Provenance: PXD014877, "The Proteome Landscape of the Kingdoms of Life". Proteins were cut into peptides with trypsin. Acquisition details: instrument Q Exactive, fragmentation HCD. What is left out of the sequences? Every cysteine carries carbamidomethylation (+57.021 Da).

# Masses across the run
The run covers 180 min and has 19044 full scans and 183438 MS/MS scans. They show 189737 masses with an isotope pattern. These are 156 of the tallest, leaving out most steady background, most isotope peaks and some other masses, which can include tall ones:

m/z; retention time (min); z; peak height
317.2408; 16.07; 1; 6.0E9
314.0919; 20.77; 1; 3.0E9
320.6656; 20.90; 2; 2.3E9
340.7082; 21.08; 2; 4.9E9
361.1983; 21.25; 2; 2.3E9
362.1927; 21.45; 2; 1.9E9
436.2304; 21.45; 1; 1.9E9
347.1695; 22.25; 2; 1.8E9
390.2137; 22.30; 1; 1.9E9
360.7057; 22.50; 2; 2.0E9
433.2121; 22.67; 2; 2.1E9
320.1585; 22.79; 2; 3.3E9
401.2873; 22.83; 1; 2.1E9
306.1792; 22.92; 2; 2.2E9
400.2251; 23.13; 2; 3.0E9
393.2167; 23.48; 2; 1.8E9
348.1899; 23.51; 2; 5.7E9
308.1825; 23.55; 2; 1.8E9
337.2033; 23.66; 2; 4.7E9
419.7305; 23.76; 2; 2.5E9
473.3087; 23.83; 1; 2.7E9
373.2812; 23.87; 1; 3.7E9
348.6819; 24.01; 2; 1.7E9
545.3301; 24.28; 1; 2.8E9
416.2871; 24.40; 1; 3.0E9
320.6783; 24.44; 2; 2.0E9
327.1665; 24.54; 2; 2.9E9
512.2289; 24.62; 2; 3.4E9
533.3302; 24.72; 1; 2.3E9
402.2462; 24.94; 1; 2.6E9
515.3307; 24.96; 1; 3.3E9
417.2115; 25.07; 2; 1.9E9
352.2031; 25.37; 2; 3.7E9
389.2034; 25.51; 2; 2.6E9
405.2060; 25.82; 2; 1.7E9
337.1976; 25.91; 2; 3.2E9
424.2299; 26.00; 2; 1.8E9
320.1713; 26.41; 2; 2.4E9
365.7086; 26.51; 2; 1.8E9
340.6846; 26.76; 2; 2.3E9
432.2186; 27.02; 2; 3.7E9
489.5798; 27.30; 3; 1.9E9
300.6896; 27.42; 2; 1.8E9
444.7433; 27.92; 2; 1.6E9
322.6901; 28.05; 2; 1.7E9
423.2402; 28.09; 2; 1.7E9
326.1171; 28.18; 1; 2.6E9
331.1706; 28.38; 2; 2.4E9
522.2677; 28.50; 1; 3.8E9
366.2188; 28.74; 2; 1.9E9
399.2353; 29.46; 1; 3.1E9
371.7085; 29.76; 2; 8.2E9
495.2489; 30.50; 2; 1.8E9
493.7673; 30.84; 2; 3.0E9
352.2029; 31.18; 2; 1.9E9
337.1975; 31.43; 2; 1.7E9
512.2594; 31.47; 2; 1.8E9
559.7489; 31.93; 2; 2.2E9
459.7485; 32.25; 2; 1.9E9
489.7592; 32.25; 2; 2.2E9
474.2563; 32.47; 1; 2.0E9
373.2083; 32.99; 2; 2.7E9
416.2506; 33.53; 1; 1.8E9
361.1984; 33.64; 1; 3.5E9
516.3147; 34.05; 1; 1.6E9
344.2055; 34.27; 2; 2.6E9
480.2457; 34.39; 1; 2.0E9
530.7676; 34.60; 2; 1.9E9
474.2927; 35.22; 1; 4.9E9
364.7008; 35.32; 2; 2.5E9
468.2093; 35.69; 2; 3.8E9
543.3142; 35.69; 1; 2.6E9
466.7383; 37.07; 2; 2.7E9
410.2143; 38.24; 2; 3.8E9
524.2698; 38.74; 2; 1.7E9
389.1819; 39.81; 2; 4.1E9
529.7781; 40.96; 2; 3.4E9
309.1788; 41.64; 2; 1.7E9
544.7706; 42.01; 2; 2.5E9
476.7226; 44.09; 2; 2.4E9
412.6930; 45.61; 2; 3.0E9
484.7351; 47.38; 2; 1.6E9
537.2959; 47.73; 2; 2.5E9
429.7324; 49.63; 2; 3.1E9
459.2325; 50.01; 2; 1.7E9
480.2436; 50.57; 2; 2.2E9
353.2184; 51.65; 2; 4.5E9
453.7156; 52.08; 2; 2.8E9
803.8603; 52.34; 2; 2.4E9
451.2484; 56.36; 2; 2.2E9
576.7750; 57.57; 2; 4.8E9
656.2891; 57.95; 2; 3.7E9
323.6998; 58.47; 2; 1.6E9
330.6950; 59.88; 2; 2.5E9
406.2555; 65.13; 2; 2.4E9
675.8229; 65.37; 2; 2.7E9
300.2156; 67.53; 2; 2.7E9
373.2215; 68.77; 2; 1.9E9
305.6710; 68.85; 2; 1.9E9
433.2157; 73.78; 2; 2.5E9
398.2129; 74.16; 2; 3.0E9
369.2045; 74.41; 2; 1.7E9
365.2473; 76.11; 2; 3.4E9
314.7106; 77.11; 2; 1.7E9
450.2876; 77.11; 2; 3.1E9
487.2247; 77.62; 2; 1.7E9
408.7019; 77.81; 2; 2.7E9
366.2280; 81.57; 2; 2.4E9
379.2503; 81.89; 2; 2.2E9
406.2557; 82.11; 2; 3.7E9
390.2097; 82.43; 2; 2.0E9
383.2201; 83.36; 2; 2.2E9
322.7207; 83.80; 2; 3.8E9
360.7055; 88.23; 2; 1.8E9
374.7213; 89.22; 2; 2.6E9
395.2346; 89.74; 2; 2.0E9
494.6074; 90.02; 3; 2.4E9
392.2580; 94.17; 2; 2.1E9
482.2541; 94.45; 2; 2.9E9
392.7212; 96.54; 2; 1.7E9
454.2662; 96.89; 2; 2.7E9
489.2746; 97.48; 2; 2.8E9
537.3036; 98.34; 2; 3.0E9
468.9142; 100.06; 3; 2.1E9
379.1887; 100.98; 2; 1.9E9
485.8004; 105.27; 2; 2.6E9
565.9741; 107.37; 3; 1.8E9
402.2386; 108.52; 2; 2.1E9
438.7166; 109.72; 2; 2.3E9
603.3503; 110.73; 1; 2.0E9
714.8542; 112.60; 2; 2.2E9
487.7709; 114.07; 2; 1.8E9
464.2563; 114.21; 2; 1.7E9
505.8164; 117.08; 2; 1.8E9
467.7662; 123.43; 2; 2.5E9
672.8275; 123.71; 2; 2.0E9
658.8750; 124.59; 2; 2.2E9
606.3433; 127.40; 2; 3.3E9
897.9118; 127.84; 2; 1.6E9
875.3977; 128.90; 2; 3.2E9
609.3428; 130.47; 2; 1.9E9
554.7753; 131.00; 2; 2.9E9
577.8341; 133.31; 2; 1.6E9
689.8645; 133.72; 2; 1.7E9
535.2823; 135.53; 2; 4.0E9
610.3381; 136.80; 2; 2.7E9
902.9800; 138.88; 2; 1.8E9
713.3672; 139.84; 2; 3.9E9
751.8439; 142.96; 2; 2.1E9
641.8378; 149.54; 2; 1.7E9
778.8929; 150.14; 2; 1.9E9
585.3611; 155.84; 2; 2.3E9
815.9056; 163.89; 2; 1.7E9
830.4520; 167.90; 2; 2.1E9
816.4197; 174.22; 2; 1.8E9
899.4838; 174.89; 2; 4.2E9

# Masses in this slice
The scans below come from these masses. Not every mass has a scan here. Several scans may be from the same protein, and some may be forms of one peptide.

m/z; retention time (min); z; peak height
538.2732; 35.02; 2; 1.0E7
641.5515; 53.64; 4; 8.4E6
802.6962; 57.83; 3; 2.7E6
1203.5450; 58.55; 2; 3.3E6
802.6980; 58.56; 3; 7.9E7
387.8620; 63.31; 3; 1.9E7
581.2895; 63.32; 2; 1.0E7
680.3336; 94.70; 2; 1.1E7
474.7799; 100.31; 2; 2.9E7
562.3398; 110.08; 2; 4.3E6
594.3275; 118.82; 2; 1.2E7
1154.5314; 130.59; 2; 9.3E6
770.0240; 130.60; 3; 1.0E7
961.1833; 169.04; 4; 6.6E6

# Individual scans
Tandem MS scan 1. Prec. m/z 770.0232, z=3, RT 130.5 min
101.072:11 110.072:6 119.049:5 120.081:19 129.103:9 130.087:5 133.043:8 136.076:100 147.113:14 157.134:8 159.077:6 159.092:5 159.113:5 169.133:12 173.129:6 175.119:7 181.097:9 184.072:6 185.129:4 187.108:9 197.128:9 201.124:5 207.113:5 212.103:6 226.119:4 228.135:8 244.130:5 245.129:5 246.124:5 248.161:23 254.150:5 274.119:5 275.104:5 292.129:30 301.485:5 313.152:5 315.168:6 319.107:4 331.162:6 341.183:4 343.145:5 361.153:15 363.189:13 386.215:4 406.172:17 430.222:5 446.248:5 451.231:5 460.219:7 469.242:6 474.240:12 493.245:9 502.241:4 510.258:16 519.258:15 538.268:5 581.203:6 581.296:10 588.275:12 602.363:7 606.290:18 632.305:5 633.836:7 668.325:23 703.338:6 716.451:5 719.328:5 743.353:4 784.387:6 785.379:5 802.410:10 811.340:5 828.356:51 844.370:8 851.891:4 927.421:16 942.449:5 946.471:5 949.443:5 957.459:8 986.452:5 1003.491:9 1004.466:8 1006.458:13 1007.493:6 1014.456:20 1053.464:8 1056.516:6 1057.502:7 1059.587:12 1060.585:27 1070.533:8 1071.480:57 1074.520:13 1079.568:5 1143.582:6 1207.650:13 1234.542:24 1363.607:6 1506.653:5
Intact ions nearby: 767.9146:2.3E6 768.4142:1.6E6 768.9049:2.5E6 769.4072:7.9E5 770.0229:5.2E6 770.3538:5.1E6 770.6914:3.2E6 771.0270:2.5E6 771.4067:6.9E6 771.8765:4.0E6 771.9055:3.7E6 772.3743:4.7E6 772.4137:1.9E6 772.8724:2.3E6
Candidate peptides:
  YQNLSPVGSGAYGSVCSAFDTK (0.99)
What each peak is:
  136.076 Imm-Y
  1071.480 y(10)
  828.356 y(7)
  292.129 b(2)
  1234.542 y(11)
  668.325 y(6)
  248.161 y(2)
  1014.456 y(9)
  120.081 Imm-F
  606.290 b(5)
  406.172 b(3)
  927.421 y(8)
  510.258 y(4)
  519.258 b(4)
  147.113 y(1)
  363.189 y(3)
  1074.520 b(11)
  588.275 b(5)-H2O
  169.133 PV-CO internal
  101.072 Imm-Q
  802.410 b(7)
  581.296 y(5)
  129.103 y(1)-H2O
  197.128 PV internal
  1003.491 b(10)
  187.108 SV internal
  228.135 NL internal
  133.043 Imm-C(cam)
  1053.464 y(10)-H2O
  1057.502 b(11)-NH3
  315.168 NLS internal
  469.242 PVGSGA internal
  1056.516 b(11)-H2O
  703.338 b(6)
  173.129 LS-CO internal
  159.077 SA internal
  785.379 b(7)-NH3
  201.124 LS internal
  986.452 b(10)-NH3
  159.113 SV-CO internal
  130.087 y(1)-NH3
  946.471 b(9)
  274.119 b(2)-H2O
  244.130 VGS internal
  275.104 b(2)-NH3
  1506.653 y(15)
  254.150 PVG internal
  226.119 VGS-H2O internal
  319.107 CSA internal
  341.183 SPVG internal
  851.891 y(17)²⁺

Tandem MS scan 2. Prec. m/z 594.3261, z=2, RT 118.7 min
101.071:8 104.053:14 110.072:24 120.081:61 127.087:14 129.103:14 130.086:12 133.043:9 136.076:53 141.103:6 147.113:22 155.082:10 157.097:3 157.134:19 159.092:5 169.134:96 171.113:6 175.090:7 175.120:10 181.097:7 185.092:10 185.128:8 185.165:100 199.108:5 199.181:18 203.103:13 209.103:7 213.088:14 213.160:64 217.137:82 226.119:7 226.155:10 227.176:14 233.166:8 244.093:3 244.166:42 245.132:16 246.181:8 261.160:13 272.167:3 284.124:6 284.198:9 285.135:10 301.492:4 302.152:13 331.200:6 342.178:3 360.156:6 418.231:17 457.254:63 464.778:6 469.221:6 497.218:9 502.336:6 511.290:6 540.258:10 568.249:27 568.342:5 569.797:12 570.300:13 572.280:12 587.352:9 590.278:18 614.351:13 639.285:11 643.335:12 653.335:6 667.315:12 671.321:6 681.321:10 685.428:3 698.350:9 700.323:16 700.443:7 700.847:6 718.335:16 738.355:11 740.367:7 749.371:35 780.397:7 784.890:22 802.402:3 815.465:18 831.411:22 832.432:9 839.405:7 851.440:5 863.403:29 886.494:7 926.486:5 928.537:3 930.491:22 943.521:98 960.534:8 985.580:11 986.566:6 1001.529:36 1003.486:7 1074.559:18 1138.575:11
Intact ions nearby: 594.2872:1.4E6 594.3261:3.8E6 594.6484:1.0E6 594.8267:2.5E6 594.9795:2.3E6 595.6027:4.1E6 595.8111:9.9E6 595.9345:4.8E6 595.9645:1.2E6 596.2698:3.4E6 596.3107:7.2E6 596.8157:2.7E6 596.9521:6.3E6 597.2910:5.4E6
Candidate peptides:
  LMGADLNNIVK (0.99)
What each peak is:
  943.521 y(9)
  217.137 a(2)
  147.113 y(1)
  815.465 y(7)
  1074.559 y(10)
  245.132 b(2)
  129.103 y(1)-H2O
  104.053 Imm-M
  302.152 b(3)
  130.086 y(1)-NH3
  587.352 y(5)
  246.181 y(2)
  700.443 y(6)
  886.494 y(8)
  926.486 y(9)-NH3

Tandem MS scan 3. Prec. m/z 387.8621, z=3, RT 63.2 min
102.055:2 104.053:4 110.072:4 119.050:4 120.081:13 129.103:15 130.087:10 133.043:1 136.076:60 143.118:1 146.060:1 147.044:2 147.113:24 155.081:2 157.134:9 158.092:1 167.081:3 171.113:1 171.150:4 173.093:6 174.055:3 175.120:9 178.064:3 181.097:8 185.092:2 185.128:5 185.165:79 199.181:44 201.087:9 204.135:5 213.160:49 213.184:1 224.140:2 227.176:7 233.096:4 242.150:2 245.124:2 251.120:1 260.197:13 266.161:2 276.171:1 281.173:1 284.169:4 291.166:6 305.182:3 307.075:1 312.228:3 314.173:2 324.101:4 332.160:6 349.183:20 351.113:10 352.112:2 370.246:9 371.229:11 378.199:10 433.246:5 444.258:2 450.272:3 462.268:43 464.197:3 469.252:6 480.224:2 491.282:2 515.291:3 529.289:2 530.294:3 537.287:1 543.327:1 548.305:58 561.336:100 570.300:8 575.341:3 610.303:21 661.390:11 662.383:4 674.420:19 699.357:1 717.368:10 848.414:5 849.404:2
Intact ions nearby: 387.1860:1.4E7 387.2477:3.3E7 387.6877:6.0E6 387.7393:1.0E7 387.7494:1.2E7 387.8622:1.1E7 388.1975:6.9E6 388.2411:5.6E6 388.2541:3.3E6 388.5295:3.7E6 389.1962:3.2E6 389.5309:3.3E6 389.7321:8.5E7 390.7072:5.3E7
Candidate peptides:
  LAEMFTGQHK (0.90)
What each peak is:
  147.113 y(1)
  129.103 y(1)-H2O
  120.081 Imm-F
  130.087 y(1)-NH3
  717.368 y(6)
  157.134 a(2)
  570.300 y(5)
  469.252 y(4)
  848.414 y(7)
  185.128 b(2)
  104.053 Imm-M
  284.169 y(2)
  110.072 Imm-H
  102.055 Imm-E
  314.173 b(3)
  266.161 y(2)-H2O
  480.224 y(8)-H2O²⁺
  699.357 y(6)-H2O

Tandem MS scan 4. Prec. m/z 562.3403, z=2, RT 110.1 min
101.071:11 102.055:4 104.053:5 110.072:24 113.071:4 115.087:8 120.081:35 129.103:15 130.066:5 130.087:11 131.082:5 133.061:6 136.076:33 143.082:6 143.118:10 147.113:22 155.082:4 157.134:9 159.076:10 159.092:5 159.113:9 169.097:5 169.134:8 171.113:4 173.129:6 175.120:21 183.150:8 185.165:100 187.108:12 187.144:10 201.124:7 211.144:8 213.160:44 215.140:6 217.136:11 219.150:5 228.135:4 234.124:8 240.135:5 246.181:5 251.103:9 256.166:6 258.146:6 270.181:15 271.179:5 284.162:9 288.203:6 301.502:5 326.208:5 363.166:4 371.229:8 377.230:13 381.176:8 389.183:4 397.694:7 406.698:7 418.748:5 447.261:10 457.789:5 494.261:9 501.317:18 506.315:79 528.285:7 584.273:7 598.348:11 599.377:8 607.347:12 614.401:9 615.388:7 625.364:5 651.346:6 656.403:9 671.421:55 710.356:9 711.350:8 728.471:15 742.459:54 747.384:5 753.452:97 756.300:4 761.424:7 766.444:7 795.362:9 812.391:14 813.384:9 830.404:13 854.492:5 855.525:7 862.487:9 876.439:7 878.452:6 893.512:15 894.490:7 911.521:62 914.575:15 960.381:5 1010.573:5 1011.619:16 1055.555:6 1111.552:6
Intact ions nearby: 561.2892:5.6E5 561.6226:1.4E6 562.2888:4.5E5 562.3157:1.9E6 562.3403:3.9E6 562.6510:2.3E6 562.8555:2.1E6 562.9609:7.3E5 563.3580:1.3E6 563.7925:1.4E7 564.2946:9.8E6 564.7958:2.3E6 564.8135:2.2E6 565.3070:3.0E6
Candidate peptides:
  LVGTPGPELLK (0.99)
What each peak is:
  185.165 a(2)
  753.452 y(7)
  911.521 y(9)
  213.160 b(2)
  147.113 y(1)
  129.103 y(1)-H2O
  893.512 y(9)-H2O
  270.181 b(3)
  377.230 y(7)²⁺
  607.347 PGPELL internal
  130.087 y(1)-NH3
  447.261 y(9)-H2O²⁺
  656.403 y(6)
  494.261 PGPEL internal
  599.377 y(5)
  381.176 PGPE internal
  371.229 b(4)
  894.490 y(9)-NH3
  258.146 VGT internal
  854.492 y(8)
  418.748 y(8)-H2O²⁺
  240.135 VGT-H2O internal
  102.055 Imm-E

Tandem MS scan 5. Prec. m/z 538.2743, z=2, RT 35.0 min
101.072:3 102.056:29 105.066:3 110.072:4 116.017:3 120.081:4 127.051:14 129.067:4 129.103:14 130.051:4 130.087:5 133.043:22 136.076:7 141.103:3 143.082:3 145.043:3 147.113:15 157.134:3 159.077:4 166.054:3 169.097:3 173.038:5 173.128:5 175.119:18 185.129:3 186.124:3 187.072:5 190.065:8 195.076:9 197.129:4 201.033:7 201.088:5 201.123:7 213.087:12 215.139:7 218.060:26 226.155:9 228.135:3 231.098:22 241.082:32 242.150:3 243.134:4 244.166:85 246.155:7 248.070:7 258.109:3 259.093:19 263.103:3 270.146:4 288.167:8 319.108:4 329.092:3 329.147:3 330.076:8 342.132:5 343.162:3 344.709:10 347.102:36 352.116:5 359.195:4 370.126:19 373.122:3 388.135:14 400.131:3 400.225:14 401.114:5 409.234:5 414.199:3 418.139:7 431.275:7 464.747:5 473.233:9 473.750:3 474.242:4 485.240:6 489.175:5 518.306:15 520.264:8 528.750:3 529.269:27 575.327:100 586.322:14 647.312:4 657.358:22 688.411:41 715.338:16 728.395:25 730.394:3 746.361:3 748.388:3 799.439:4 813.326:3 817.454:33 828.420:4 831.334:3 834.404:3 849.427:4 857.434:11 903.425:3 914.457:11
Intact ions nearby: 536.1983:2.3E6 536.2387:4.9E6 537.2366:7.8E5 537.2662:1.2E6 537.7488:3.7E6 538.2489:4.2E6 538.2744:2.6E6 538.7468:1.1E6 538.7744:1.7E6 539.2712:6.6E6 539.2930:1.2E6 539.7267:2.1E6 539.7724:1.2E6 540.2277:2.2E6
Candidate peptides: no peptide assigned
A peptide near this m/z would explain some peaks: CGEAALNDPK, charge 2, m/z 537.75; its peaks: y(1) 147.113, b(2) 218.060, y(2) 244.166, b(3) 347.102, y(3) 359.195, b(4) 418.139, y(4) 473.233, b(5) 489.175, y(5) 586.322, y(6) 657.358, y(7) 728.395, b(8) 831.334, y(8) 857.434, y(9) 914.457

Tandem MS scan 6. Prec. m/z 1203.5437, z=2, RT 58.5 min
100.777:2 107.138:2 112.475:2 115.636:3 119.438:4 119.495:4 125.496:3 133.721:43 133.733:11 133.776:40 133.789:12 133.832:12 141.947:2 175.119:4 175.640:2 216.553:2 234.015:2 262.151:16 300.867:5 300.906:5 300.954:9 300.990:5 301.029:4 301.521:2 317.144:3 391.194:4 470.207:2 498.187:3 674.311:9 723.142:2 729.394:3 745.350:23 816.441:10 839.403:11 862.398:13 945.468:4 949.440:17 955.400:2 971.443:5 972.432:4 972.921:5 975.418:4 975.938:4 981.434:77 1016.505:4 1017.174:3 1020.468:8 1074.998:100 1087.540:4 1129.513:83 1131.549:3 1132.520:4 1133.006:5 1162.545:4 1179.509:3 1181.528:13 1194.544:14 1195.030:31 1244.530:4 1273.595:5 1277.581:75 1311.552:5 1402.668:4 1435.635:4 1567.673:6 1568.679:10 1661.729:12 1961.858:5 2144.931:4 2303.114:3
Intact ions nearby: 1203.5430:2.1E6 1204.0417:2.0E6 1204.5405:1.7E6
Candidate peptides:
  AADGAAPERPPEDGTPEAPGEESR (0.99)
What each peak is:
  1074.998 y(21)²⁺
  1129.513 y(11)
  1277.581 b(13)
  1195.030 prec-NH3²⁺
  745.350 y(7)
  262.151 y(2)
  1194.544 prec-H2O²⁺
  862.398 y(16)²⁺
  1661.729 b(17)
  839.403 b(9)
  1568.679 y(15)+i
  674.311 y(6)
  1567.673 y(15)
  971.443 y(9)
  175.119 y(1)
  1244.530 y(12)
  391.194 y(3)
  1162.545 b(12)
  1132.520 y(22)²⁺
  2144.931 b(22)
  1435.635 b(15)

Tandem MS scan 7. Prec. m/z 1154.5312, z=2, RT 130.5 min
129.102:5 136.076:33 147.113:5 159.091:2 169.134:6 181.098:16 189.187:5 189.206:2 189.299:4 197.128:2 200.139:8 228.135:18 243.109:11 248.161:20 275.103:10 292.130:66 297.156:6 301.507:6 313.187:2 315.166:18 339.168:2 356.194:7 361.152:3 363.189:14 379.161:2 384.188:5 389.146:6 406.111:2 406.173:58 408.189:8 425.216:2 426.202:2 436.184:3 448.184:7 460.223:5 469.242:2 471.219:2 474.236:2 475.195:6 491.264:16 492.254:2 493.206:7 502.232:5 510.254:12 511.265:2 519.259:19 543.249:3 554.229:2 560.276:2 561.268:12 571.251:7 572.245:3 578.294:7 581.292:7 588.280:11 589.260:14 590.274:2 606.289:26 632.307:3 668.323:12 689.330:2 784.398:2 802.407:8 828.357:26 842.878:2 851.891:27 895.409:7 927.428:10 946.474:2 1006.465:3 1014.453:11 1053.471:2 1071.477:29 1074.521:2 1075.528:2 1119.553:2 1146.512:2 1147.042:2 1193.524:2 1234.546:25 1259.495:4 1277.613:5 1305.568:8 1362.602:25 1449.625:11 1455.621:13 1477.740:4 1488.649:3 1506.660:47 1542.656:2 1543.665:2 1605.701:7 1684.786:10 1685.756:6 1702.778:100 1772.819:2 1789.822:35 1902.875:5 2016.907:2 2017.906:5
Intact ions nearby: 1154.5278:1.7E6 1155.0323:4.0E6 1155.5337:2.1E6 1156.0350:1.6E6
Same neutral mass as scan 1, in a different charge state and at about the same time. The peaks in common include scan 1's y(6), y(7), y(8), y(9), y(10), y(11), y(15) and y(17)²⁺.
Candidate peptides:
  YQNLSPVGSGAYGSVCSAFDTK (0.99)
What each peak is:
  1702.778 y(17)
  292.130 b(2)
  406.173 b(3)
  1506.660 y(15)
  1789.822 y(18)
  136.076 Imm-Y
  1071.477 y(10)
  851.891 y(17)²⁺
  828.357 y(7)
  606.289 b(5)
  1362.602 y(13)
  1234.546 y(11)
  248.161 y(2)
  519.259 b(4)
  228.135 NL internal
  315.166 NLS internal
  491.264 a(4)
  589.260 b(5)-NH3
  363.189 y(3)
  510.254 y(4)
  668.323 y(6)
  1449.625 y(14)
  588.280 b(5)-H2O
  243.109 QN internal
  1014.453 y(9)
  275.103 b(2)-NH3
  1684.786 y(17)-H2O
  927.428 y(8)
  200.139 NL-CO internal
  802.407 b(7)
  1305.568 y(12)
  356.194 QNL internal
  581.292 y(5)
  895.409 y(18)²⁺
  1605.701 y(16)
  578.294 a(5)
  1685.756 y(17)-NH3
  389.146 b(3)-NH3
  297.156 NLS-H2O internal
  169.134 PV-CO internal
  1902.875 y(19)
  147.113 y(1)
  502.232 b(4)-NH3
  129.102 y(1)-H2O
  2017.906 y(20)+i
  1488.649 y(15)-H2O
  379.161 SGAY internal
  469.242 PVGSGA internal
  492.254 y(4)-H2O
  842.878 y(17)-H2O²⁺
  2016.907 y(20)
  946.474 b(9)
  1075.528 b(11)+i
  784.398 b(7)-H2O
  1053.471 y(10)-H2O
  1074.521 b(11)
  197.128 PV internal

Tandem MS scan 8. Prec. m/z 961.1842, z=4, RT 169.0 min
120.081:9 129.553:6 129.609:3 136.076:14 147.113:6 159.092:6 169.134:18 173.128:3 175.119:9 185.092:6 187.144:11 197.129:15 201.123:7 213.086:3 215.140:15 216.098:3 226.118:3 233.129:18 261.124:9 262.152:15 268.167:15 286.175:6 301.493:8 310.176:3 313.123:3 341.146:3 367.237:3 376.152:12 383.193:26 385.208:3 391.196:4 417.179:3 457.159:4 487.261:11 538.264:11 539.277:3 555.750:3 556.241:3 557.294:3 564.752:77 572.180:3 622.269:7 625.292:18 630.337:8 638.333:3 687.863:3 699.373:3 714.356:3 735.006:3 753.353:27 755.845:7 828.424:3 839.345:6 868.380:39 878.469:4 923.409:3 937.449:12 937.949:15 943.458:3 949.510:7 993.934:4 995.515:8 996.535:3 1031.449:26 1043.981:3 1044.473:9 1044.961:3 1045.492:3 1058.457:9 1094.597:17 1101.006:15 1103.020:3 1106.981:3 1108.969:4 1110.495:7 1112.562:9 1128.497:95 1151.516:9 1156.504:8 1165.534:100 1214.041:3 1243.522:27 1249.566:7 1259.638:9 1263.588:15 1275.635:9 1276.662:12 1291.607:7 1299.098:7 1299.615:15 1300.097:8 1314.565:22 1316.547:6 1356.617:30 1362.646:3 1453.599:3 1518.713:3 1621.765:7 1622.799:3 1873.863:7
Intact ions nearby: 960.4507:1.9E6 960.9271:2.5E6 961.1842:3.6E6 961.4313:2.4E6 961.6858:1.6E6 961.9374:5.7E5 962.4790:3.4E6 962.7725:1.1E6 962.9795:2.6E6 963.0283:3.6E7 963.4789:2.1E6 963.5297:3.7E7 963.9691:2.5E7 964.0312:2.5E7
Candidate peptides:
  ITAAEALAHAYFAQYHDPDDEPVADPYDQSFESR with an M+2 precursor (0.99)
What each peak is:
  1165.534 b(21)²⁺
  1128.497 y(9)
  564.752 y(9)²⁺
  868.380 y(7)
  1356.617 b(25)²⁺
  753.353 y(6)
  1243.522 y(10)
  1031.449 y(8)
  383.193 PVAD internal
  1314.565 y(11)
  625.292 y(5)
  197.129 b(2)-H2O
  262.152 y(2)
  1101.006 b(20)²⁺
  215.140 b(2)
  937.949 b(17)²⁺+i
  268.167 b(3)-H2O
  1263.588 b(23)²⁺
  136.076 Imm-Y
  376.152 DPY internal
  937.449 b(17)²⁺
  187.144 a(2)
  538.264 y(4)
  120.081 Imm-F
  1112.562 b(11)
  1259.638 b(12)
  175.119 y(1)
  261.124 y(4)-NH3²⁺
  1156.504 b(21)-H2O²⁺
  622.269 y(10)²⁺
  1299.098 b(24)²⁺
  1110.495 y(9)-H2O
  949.510 b(10)
  1873.863 b(17)
  755.845 y(13)²⁺
  286.175 b(3)
  185.092 DP-CO internal
  391.196 y(3)
  878.469 b(9)
  457.159 PDDE internal
  555.750 y(9)-H2O²⁺
  557.294 b(6)
  216.098 QS internal
  556.241 y(9)-NH3²⁺
  213.086 DP internal
  1214.041 b(22)²⁺
  385.208 AEAL internal
  539.277 b(6)-H2O

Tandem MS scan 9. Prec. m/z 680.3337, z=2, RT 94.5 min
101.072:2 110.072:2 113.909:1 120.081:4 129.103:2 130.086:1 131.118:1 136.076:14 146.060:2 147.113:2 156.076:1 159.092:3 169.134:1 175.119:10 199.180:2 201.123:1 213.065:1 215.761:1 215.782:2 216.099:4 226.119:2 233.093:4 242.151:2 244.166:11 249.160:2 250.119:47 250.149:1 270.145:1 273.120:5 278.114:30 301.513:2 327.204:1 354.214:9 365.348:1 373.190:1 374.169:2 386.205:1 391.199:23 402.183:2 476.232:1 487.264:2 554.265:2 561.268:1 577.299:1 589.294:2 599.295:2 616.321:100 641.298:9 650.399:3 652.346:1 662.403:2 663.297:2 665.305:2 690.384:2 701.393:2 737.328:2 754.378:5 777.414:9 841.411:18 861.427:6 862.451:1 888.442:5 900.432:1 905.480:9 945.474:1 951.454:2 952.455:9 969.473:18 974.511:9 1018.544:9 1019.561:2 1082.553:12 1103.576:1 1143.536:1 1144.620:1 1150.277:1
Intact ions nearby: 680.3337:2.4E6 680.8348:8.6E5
Candidate peptides:
  NYIQSLSYM[+15.9949]PK (0.99)
What each peak is:
  250.119 a(2)
  278.114 b(2)
  391.199 b(3)
  969.473 b(8)
  841.411 y(7)
  136.076 Imm-Y
  1082.553 y(9)
  244.166 y(2)
  641.298 y(5)
  905.480 y(8)-CH4SO
  952.455 b(8)-NH3
  777.414 y(7)-CH4SO
  754.378 y(6)
  216.099 QS internal
  554.265 y(4)
  129.103 y(1)-H2O
  690.384 y(6)-CH4SO
  951.454 b(8)-H2O
  147.113 y(1)
  242.151 IQ internal
  101.072 Imm-Q
  374.169 b(3)-NH3
  327.204 y(3)-CH4SO
  577.299 y(5)-CH4SO
  476.232 y(8)-H2O²⁺
  373.190 b(3)-H2O
  130.086 y(1)-NH3
  201.123 SL internal

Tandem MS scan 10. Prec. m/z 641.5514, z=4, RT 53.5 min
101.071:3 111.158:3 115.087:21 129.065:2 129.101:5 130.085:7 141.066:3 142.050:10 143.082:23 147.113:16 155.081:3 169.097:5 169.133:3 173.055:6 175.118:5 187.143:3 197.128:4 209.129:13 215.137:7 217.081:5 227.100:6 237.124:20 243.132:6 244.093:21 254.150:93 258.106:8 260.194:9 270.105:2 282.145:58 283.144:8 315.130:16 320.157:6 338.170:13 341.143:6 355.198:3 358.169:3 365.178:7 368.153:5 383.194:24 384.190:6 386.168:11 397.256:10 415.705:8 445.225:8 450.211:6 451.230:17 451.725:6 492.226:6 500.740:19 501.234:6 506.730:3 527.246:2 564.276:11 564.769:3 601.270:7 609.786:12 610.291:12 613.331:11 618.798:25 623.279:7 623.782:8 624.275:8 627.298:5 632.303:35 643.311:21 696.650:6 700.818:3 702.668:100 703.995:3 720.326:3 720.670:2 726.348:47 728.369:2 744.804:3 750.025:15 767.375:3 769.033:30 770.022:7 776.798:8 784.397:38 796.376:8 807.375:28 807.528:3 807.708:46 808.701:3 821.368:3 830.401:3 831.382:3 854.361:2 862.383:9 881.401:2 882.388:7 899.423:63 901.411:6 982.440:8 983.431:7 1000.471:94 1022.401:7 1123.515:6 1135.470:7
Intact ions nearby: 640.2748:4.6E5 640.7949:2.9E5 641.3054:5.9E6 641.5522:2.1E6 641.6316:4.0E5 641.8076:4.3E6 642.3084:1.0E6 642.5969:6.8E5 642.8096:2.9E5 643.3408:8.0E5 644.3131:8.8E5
Candidate peptides:
  AADGAAPERPPEDGTPEAPGEESRR with an M+1 precursor (0.99)
What each peak is:
  702.668 y(19)³⁺
  726.348 y(20)³⁺
  807.708 y(23)³⁺+i
  769.033 y(22)³⁺
  807.375 y(23)³⁺
  143.082 b(2)
  115.087 a(2)
  244.093 ADG internal
  643.311 y(12)²⁺
  451.230 y(8)²⁺
  315.130 b(4)
  750.025 y(21)³⁺
  564.276 y(10)²⁺
  386.168 b(5)
  415.705 y(7)²⁺
  258.106 b(3)
  368.153 b(5)-H2O
  627.298 y(17)³⁺
  175.118 y(1)
  831.382 b(17)²⁺
  830.401 y(7)
  700.818 y(13)²⁺

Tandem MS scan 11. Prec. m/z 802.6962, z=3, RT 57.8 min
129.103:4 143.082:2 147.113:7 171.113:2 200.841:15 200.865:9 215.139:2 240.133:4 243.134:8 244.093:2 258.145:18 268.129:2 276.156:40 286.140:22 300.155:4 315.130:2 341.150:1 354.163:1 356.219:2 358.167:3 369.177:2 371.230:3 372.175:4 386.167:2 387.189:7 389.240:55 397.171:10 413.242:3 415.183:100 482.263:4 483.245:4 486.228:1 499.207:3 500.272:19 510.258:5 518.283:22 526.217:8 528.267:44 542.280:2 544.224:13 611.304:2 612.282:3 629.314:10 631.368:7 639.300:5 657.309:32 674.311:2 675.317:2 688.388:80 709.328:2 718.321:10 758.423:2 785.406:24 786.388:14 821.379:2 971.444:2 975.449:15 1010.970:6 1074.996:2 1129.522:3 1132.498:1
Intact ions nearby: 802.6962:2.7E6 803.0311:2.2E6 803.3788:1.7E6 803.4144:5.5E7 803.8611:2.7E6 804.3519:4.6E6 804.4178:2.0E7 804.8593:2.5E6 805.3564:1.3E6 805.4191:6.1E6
Same neutral mass as scan 6, in a different charge state. The peaks in common include scan 6's y(6), y(9), y(11), y(21)²⁺ and y(22)²⁺.
Candidate peptides:
  AADGAAPERPPEDGTPEAPGEESR (0.90)
What each peak is:
  975.449 y(18)²⁺
  718.321 b(15)²⁺
  1010.970 y(19)²⁺
  639.300 b(13)²⁺
  1129.522 y(11)
  386.167 b(5)
  315.130 b(4)
  143.082 b(2)
  674.311 y(6)
  1074.996 y(21)²⁺
  971.444 y(9)
  709.328 b(15)-H2O²⁺
  821.379 b(9)-H2O
  486.228 y(9)²⁺
  1132.498 y(22)²⁺

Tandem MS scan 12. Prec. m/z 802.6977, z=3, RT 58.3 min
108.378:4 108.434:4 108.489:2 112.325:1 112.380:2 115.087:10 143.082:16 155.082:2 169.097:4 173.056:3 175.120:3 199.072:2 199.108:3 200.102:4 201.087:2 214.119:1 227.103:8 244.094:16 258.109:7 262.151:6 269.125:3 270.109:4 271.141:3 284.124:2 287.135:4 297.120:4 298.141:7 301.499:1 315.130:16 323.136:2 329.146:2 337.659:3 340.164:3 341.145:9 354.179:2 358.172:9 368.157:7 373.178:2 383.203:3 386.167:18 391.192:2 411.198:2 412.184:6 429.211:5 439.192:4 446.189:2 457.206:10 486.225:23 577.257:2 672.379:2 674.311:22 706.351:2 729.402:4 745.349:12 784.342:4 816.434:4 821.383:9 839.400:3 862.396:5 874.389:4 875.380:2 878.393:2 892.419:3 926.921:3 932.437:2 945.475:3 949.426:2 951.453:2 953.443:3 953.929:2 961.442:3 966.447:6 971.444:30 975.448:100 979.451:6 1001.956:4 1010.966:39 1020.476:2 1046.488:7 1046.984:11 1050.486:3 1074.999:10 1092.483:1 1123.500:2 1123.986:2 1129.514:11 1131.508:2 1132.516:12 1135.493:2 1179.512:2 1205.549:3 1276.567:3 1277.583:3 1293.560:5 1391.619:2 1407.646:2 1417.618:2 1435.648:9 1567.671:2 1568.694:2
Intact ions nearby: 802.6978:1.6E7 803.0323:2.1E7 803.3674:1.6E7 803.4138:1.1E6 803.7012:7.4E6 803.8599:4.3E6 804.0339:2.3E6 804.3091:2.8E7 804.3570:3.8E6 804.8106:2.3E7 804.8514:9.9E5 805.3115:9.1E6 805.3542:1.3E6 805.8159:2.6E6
Same neutral mass as scan 6, in a different charge state and at about the same time. The peaks in common include that scan's y(3), y(6), y(7), y(9), y(11), y(16)²⁺, y(21)²⁺ and y(22)²⁺.
Candidate peptides:
  AADGAAPERPPEDGTPEAPGEESR (0.99)
What each peak is:
  975.448 y(18)²⁺
  1010.966 y(19)²⁺
  971.444 y(9)
  486.225 y(9)²⁺
  674.311 y(6)
  386.167 b(5)
  315.130 b(4)
  244.094 ADG internal
  143.082 b(2)
  1132.516 y(22)²⁺
  745.349 y(7)
  1129.514 y(11)
  1046.984 y(20)²⁺+i
  115.087 a(2)
  1074.999 y(21)²⁺
  457.206 b(6)
  1435.648 b(15)
  358.172 a(5)
  821.383 b(9)-H2O
  227.103 PE internal
  298.141 APE internal
  258.109 b(3)
  368.157 b(5)-H2O
  1046.488 y(20)²⁺
  262.151 y(2)
  966.447 y(18)-H2O²⁺
  429.211 a(6)
  862.396 y(16)²⁺
  874.389 y(8)
  439.192 b(6)-H2O
  297.120 b(4)-H2O
  1001.956 y(19)-H2O²⁺
  784.342 y(15)²⁺
  200.102 GAA internal
  287.135 a(4)
  169.097 AP internal
  839.400 b(9)
  337.659 y(6)²⁺
  173.056 DG internal
  1277.583 b(13)
  383.203 PER internal
  175.120 y(1)
  199.108 TP internal
  953.443 y(9)-H2O
  926.921 y(17)²⁺
  391.192 y(3)
  373.178 y(7)²⁺
  1123.500 y(22)-H2O²⁺
  201.087 EA internal
  577.257 y(5)
  1123.986 y(22)-NH3²⁺
  1407.646 a(15)
  155.082 PG internal
  284.124 PGE internal
  329.146 y(6)-NH3²⁺
  706.351 PERPPE internal
  411.198 b(9)-H2O²⁺

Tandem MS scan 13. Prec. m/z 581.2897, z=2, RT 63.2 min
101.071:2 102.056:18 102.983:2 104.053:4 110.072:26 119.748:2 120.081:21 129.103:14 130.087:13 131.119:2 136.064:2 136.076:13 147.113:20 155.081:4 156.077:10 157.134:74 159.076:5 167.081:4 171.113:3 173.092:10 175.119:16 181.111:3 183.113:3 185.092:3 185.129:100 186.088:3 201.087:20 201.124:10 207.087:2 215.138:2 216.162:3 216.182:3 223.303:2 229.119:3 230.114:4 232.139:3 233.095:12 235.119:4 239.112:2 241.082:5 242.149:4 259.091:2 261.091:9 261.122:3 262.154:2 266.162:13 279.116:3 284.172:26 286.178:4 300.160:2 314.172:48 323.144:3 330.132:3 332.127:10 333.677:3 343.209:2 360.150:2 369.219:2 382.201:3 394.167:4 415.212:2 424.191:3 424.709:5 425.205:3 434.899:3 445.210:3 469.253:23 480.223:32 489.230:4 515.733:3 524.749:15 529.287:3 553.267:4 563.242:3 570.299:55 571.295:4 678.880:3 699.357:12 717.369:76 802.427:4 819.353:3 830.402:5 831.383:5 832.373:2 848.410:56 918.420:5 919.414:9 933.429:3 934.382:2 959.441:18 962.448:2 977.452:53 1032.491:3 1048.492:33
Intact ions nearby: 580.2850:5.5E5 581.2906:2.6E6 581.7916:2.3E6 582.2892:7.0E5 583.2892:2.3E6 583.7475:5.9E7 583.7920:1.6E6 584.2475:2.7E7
Same neutral mass as scan 3, in a different charge state and at about the same time. Recurring here: scan 3's b(2), b(3), y(1), y(2), y(4), y(5), y(6) and y(7).
Candidate peptides:
  LAEMFTGQHK (0.99)
What each peak is:
  185.129 b(2)
  717.369 y(6)
  157.134 a(2)
  848.410 y(7)
  570.299 y(5)
  977.452 y(8)
  314.172 b(3)
  1048.492 y(9)
  480.223 y(8)-H2O²⁺
  284.172 y(2)
  110.072 Imm-H
  469.253 y(4)
  120.081 Imm-F
  201.087 AE internal
  147.113 y(1)
  102.056 Imm-E
  959.441 y(8)-H2O
  524.749 y(9)²⁺
  129.103 y(1)-H2O
  266.162 y(2)-H2O
  130.087 y(1)-NH3
  233.095 EM-CO internal
  699.357 y(6)-H2O
  332.127 AEM internal
  173.092 AE-CO internal
  261.091 EM internal
  159.076 TG internal
  831.383 y(7)-NH3
  830.402 y(7)-H2O
  424.709 y(7)²⁺
  104.053 Imm-M
  286.178 a(3)
  489.230 y(8)²⁺
  186.088 GQ internal
  445.210 b(4)
  279.116 MF internal
  323.144 GQH internal
  101.071 Imm-Q

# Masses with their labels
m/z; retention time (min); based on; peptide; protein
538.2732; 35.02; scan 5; unlabelled; -
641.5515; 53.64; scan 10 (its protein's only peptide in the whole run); AADGAAPERPPEDGTPEAPGEESRR with an M+1 precursor; SLC18B1 (rests on one peptide)
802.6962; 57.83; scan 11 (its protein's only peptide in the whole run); AADGAAPERPPEDGTPEAPGEESR; SLC18B1 (rests on one peptide)
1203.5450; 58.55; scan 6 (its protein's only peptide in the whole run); AADGAAPERPPEDGTPEAPGEESR; SLC18B1 (rests on one peptide)
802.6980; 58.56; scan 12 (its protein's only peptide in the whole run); AADGAAPERPPEDGTPEAPGEESR; SLC18B1 (rests on one peptide)
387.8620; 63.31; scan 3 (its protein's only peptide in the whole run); LAEMFTGQHK; KCTD14 (rests on one peptide)
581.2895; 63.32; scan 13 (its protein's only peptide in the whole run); LAEMFTGQHK; KCTD14 (rests on one peptide)
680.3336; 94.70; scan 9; NYIQSLSYM[+15.9949]PK; MAPK14
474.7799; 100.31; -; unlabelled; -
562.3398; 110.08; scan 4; LVGTPGPELLK; MAPK14
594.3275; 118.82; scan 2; LMGADLNNIVK; MAPK14 (or a close relative)
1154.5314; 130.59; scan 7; YQNLSPVGSGAYGSVCSAFDTK; MAPK14
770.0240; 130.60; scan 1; YQNLSPVGSGAYGSVCSAFDTK; MAPK14
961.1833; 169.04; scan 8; ITAAEALAHAYFAQYHDPDDEPVADPYDQSFESR with an M+2 precursor; MAPK14

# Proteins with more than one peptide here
- Scans 1, 2, 4, 7, 8 and 9: 5 peptides of mitogen-activated protein kinase (MAPK14, A0A1D5PIQ5). These scans cover residues 24-45, 108-118, 238-248, 257-267 and 297-330 of its 360 residues. 1 of the peptides could also come from a close relative.
- Scans 6, 10, 11 and 12: 2 peptides of Solute carrier family 18 member B1 (SLC18B1, A0A8V0XGM3). These scans cover residues 5-29 of its 458 residues.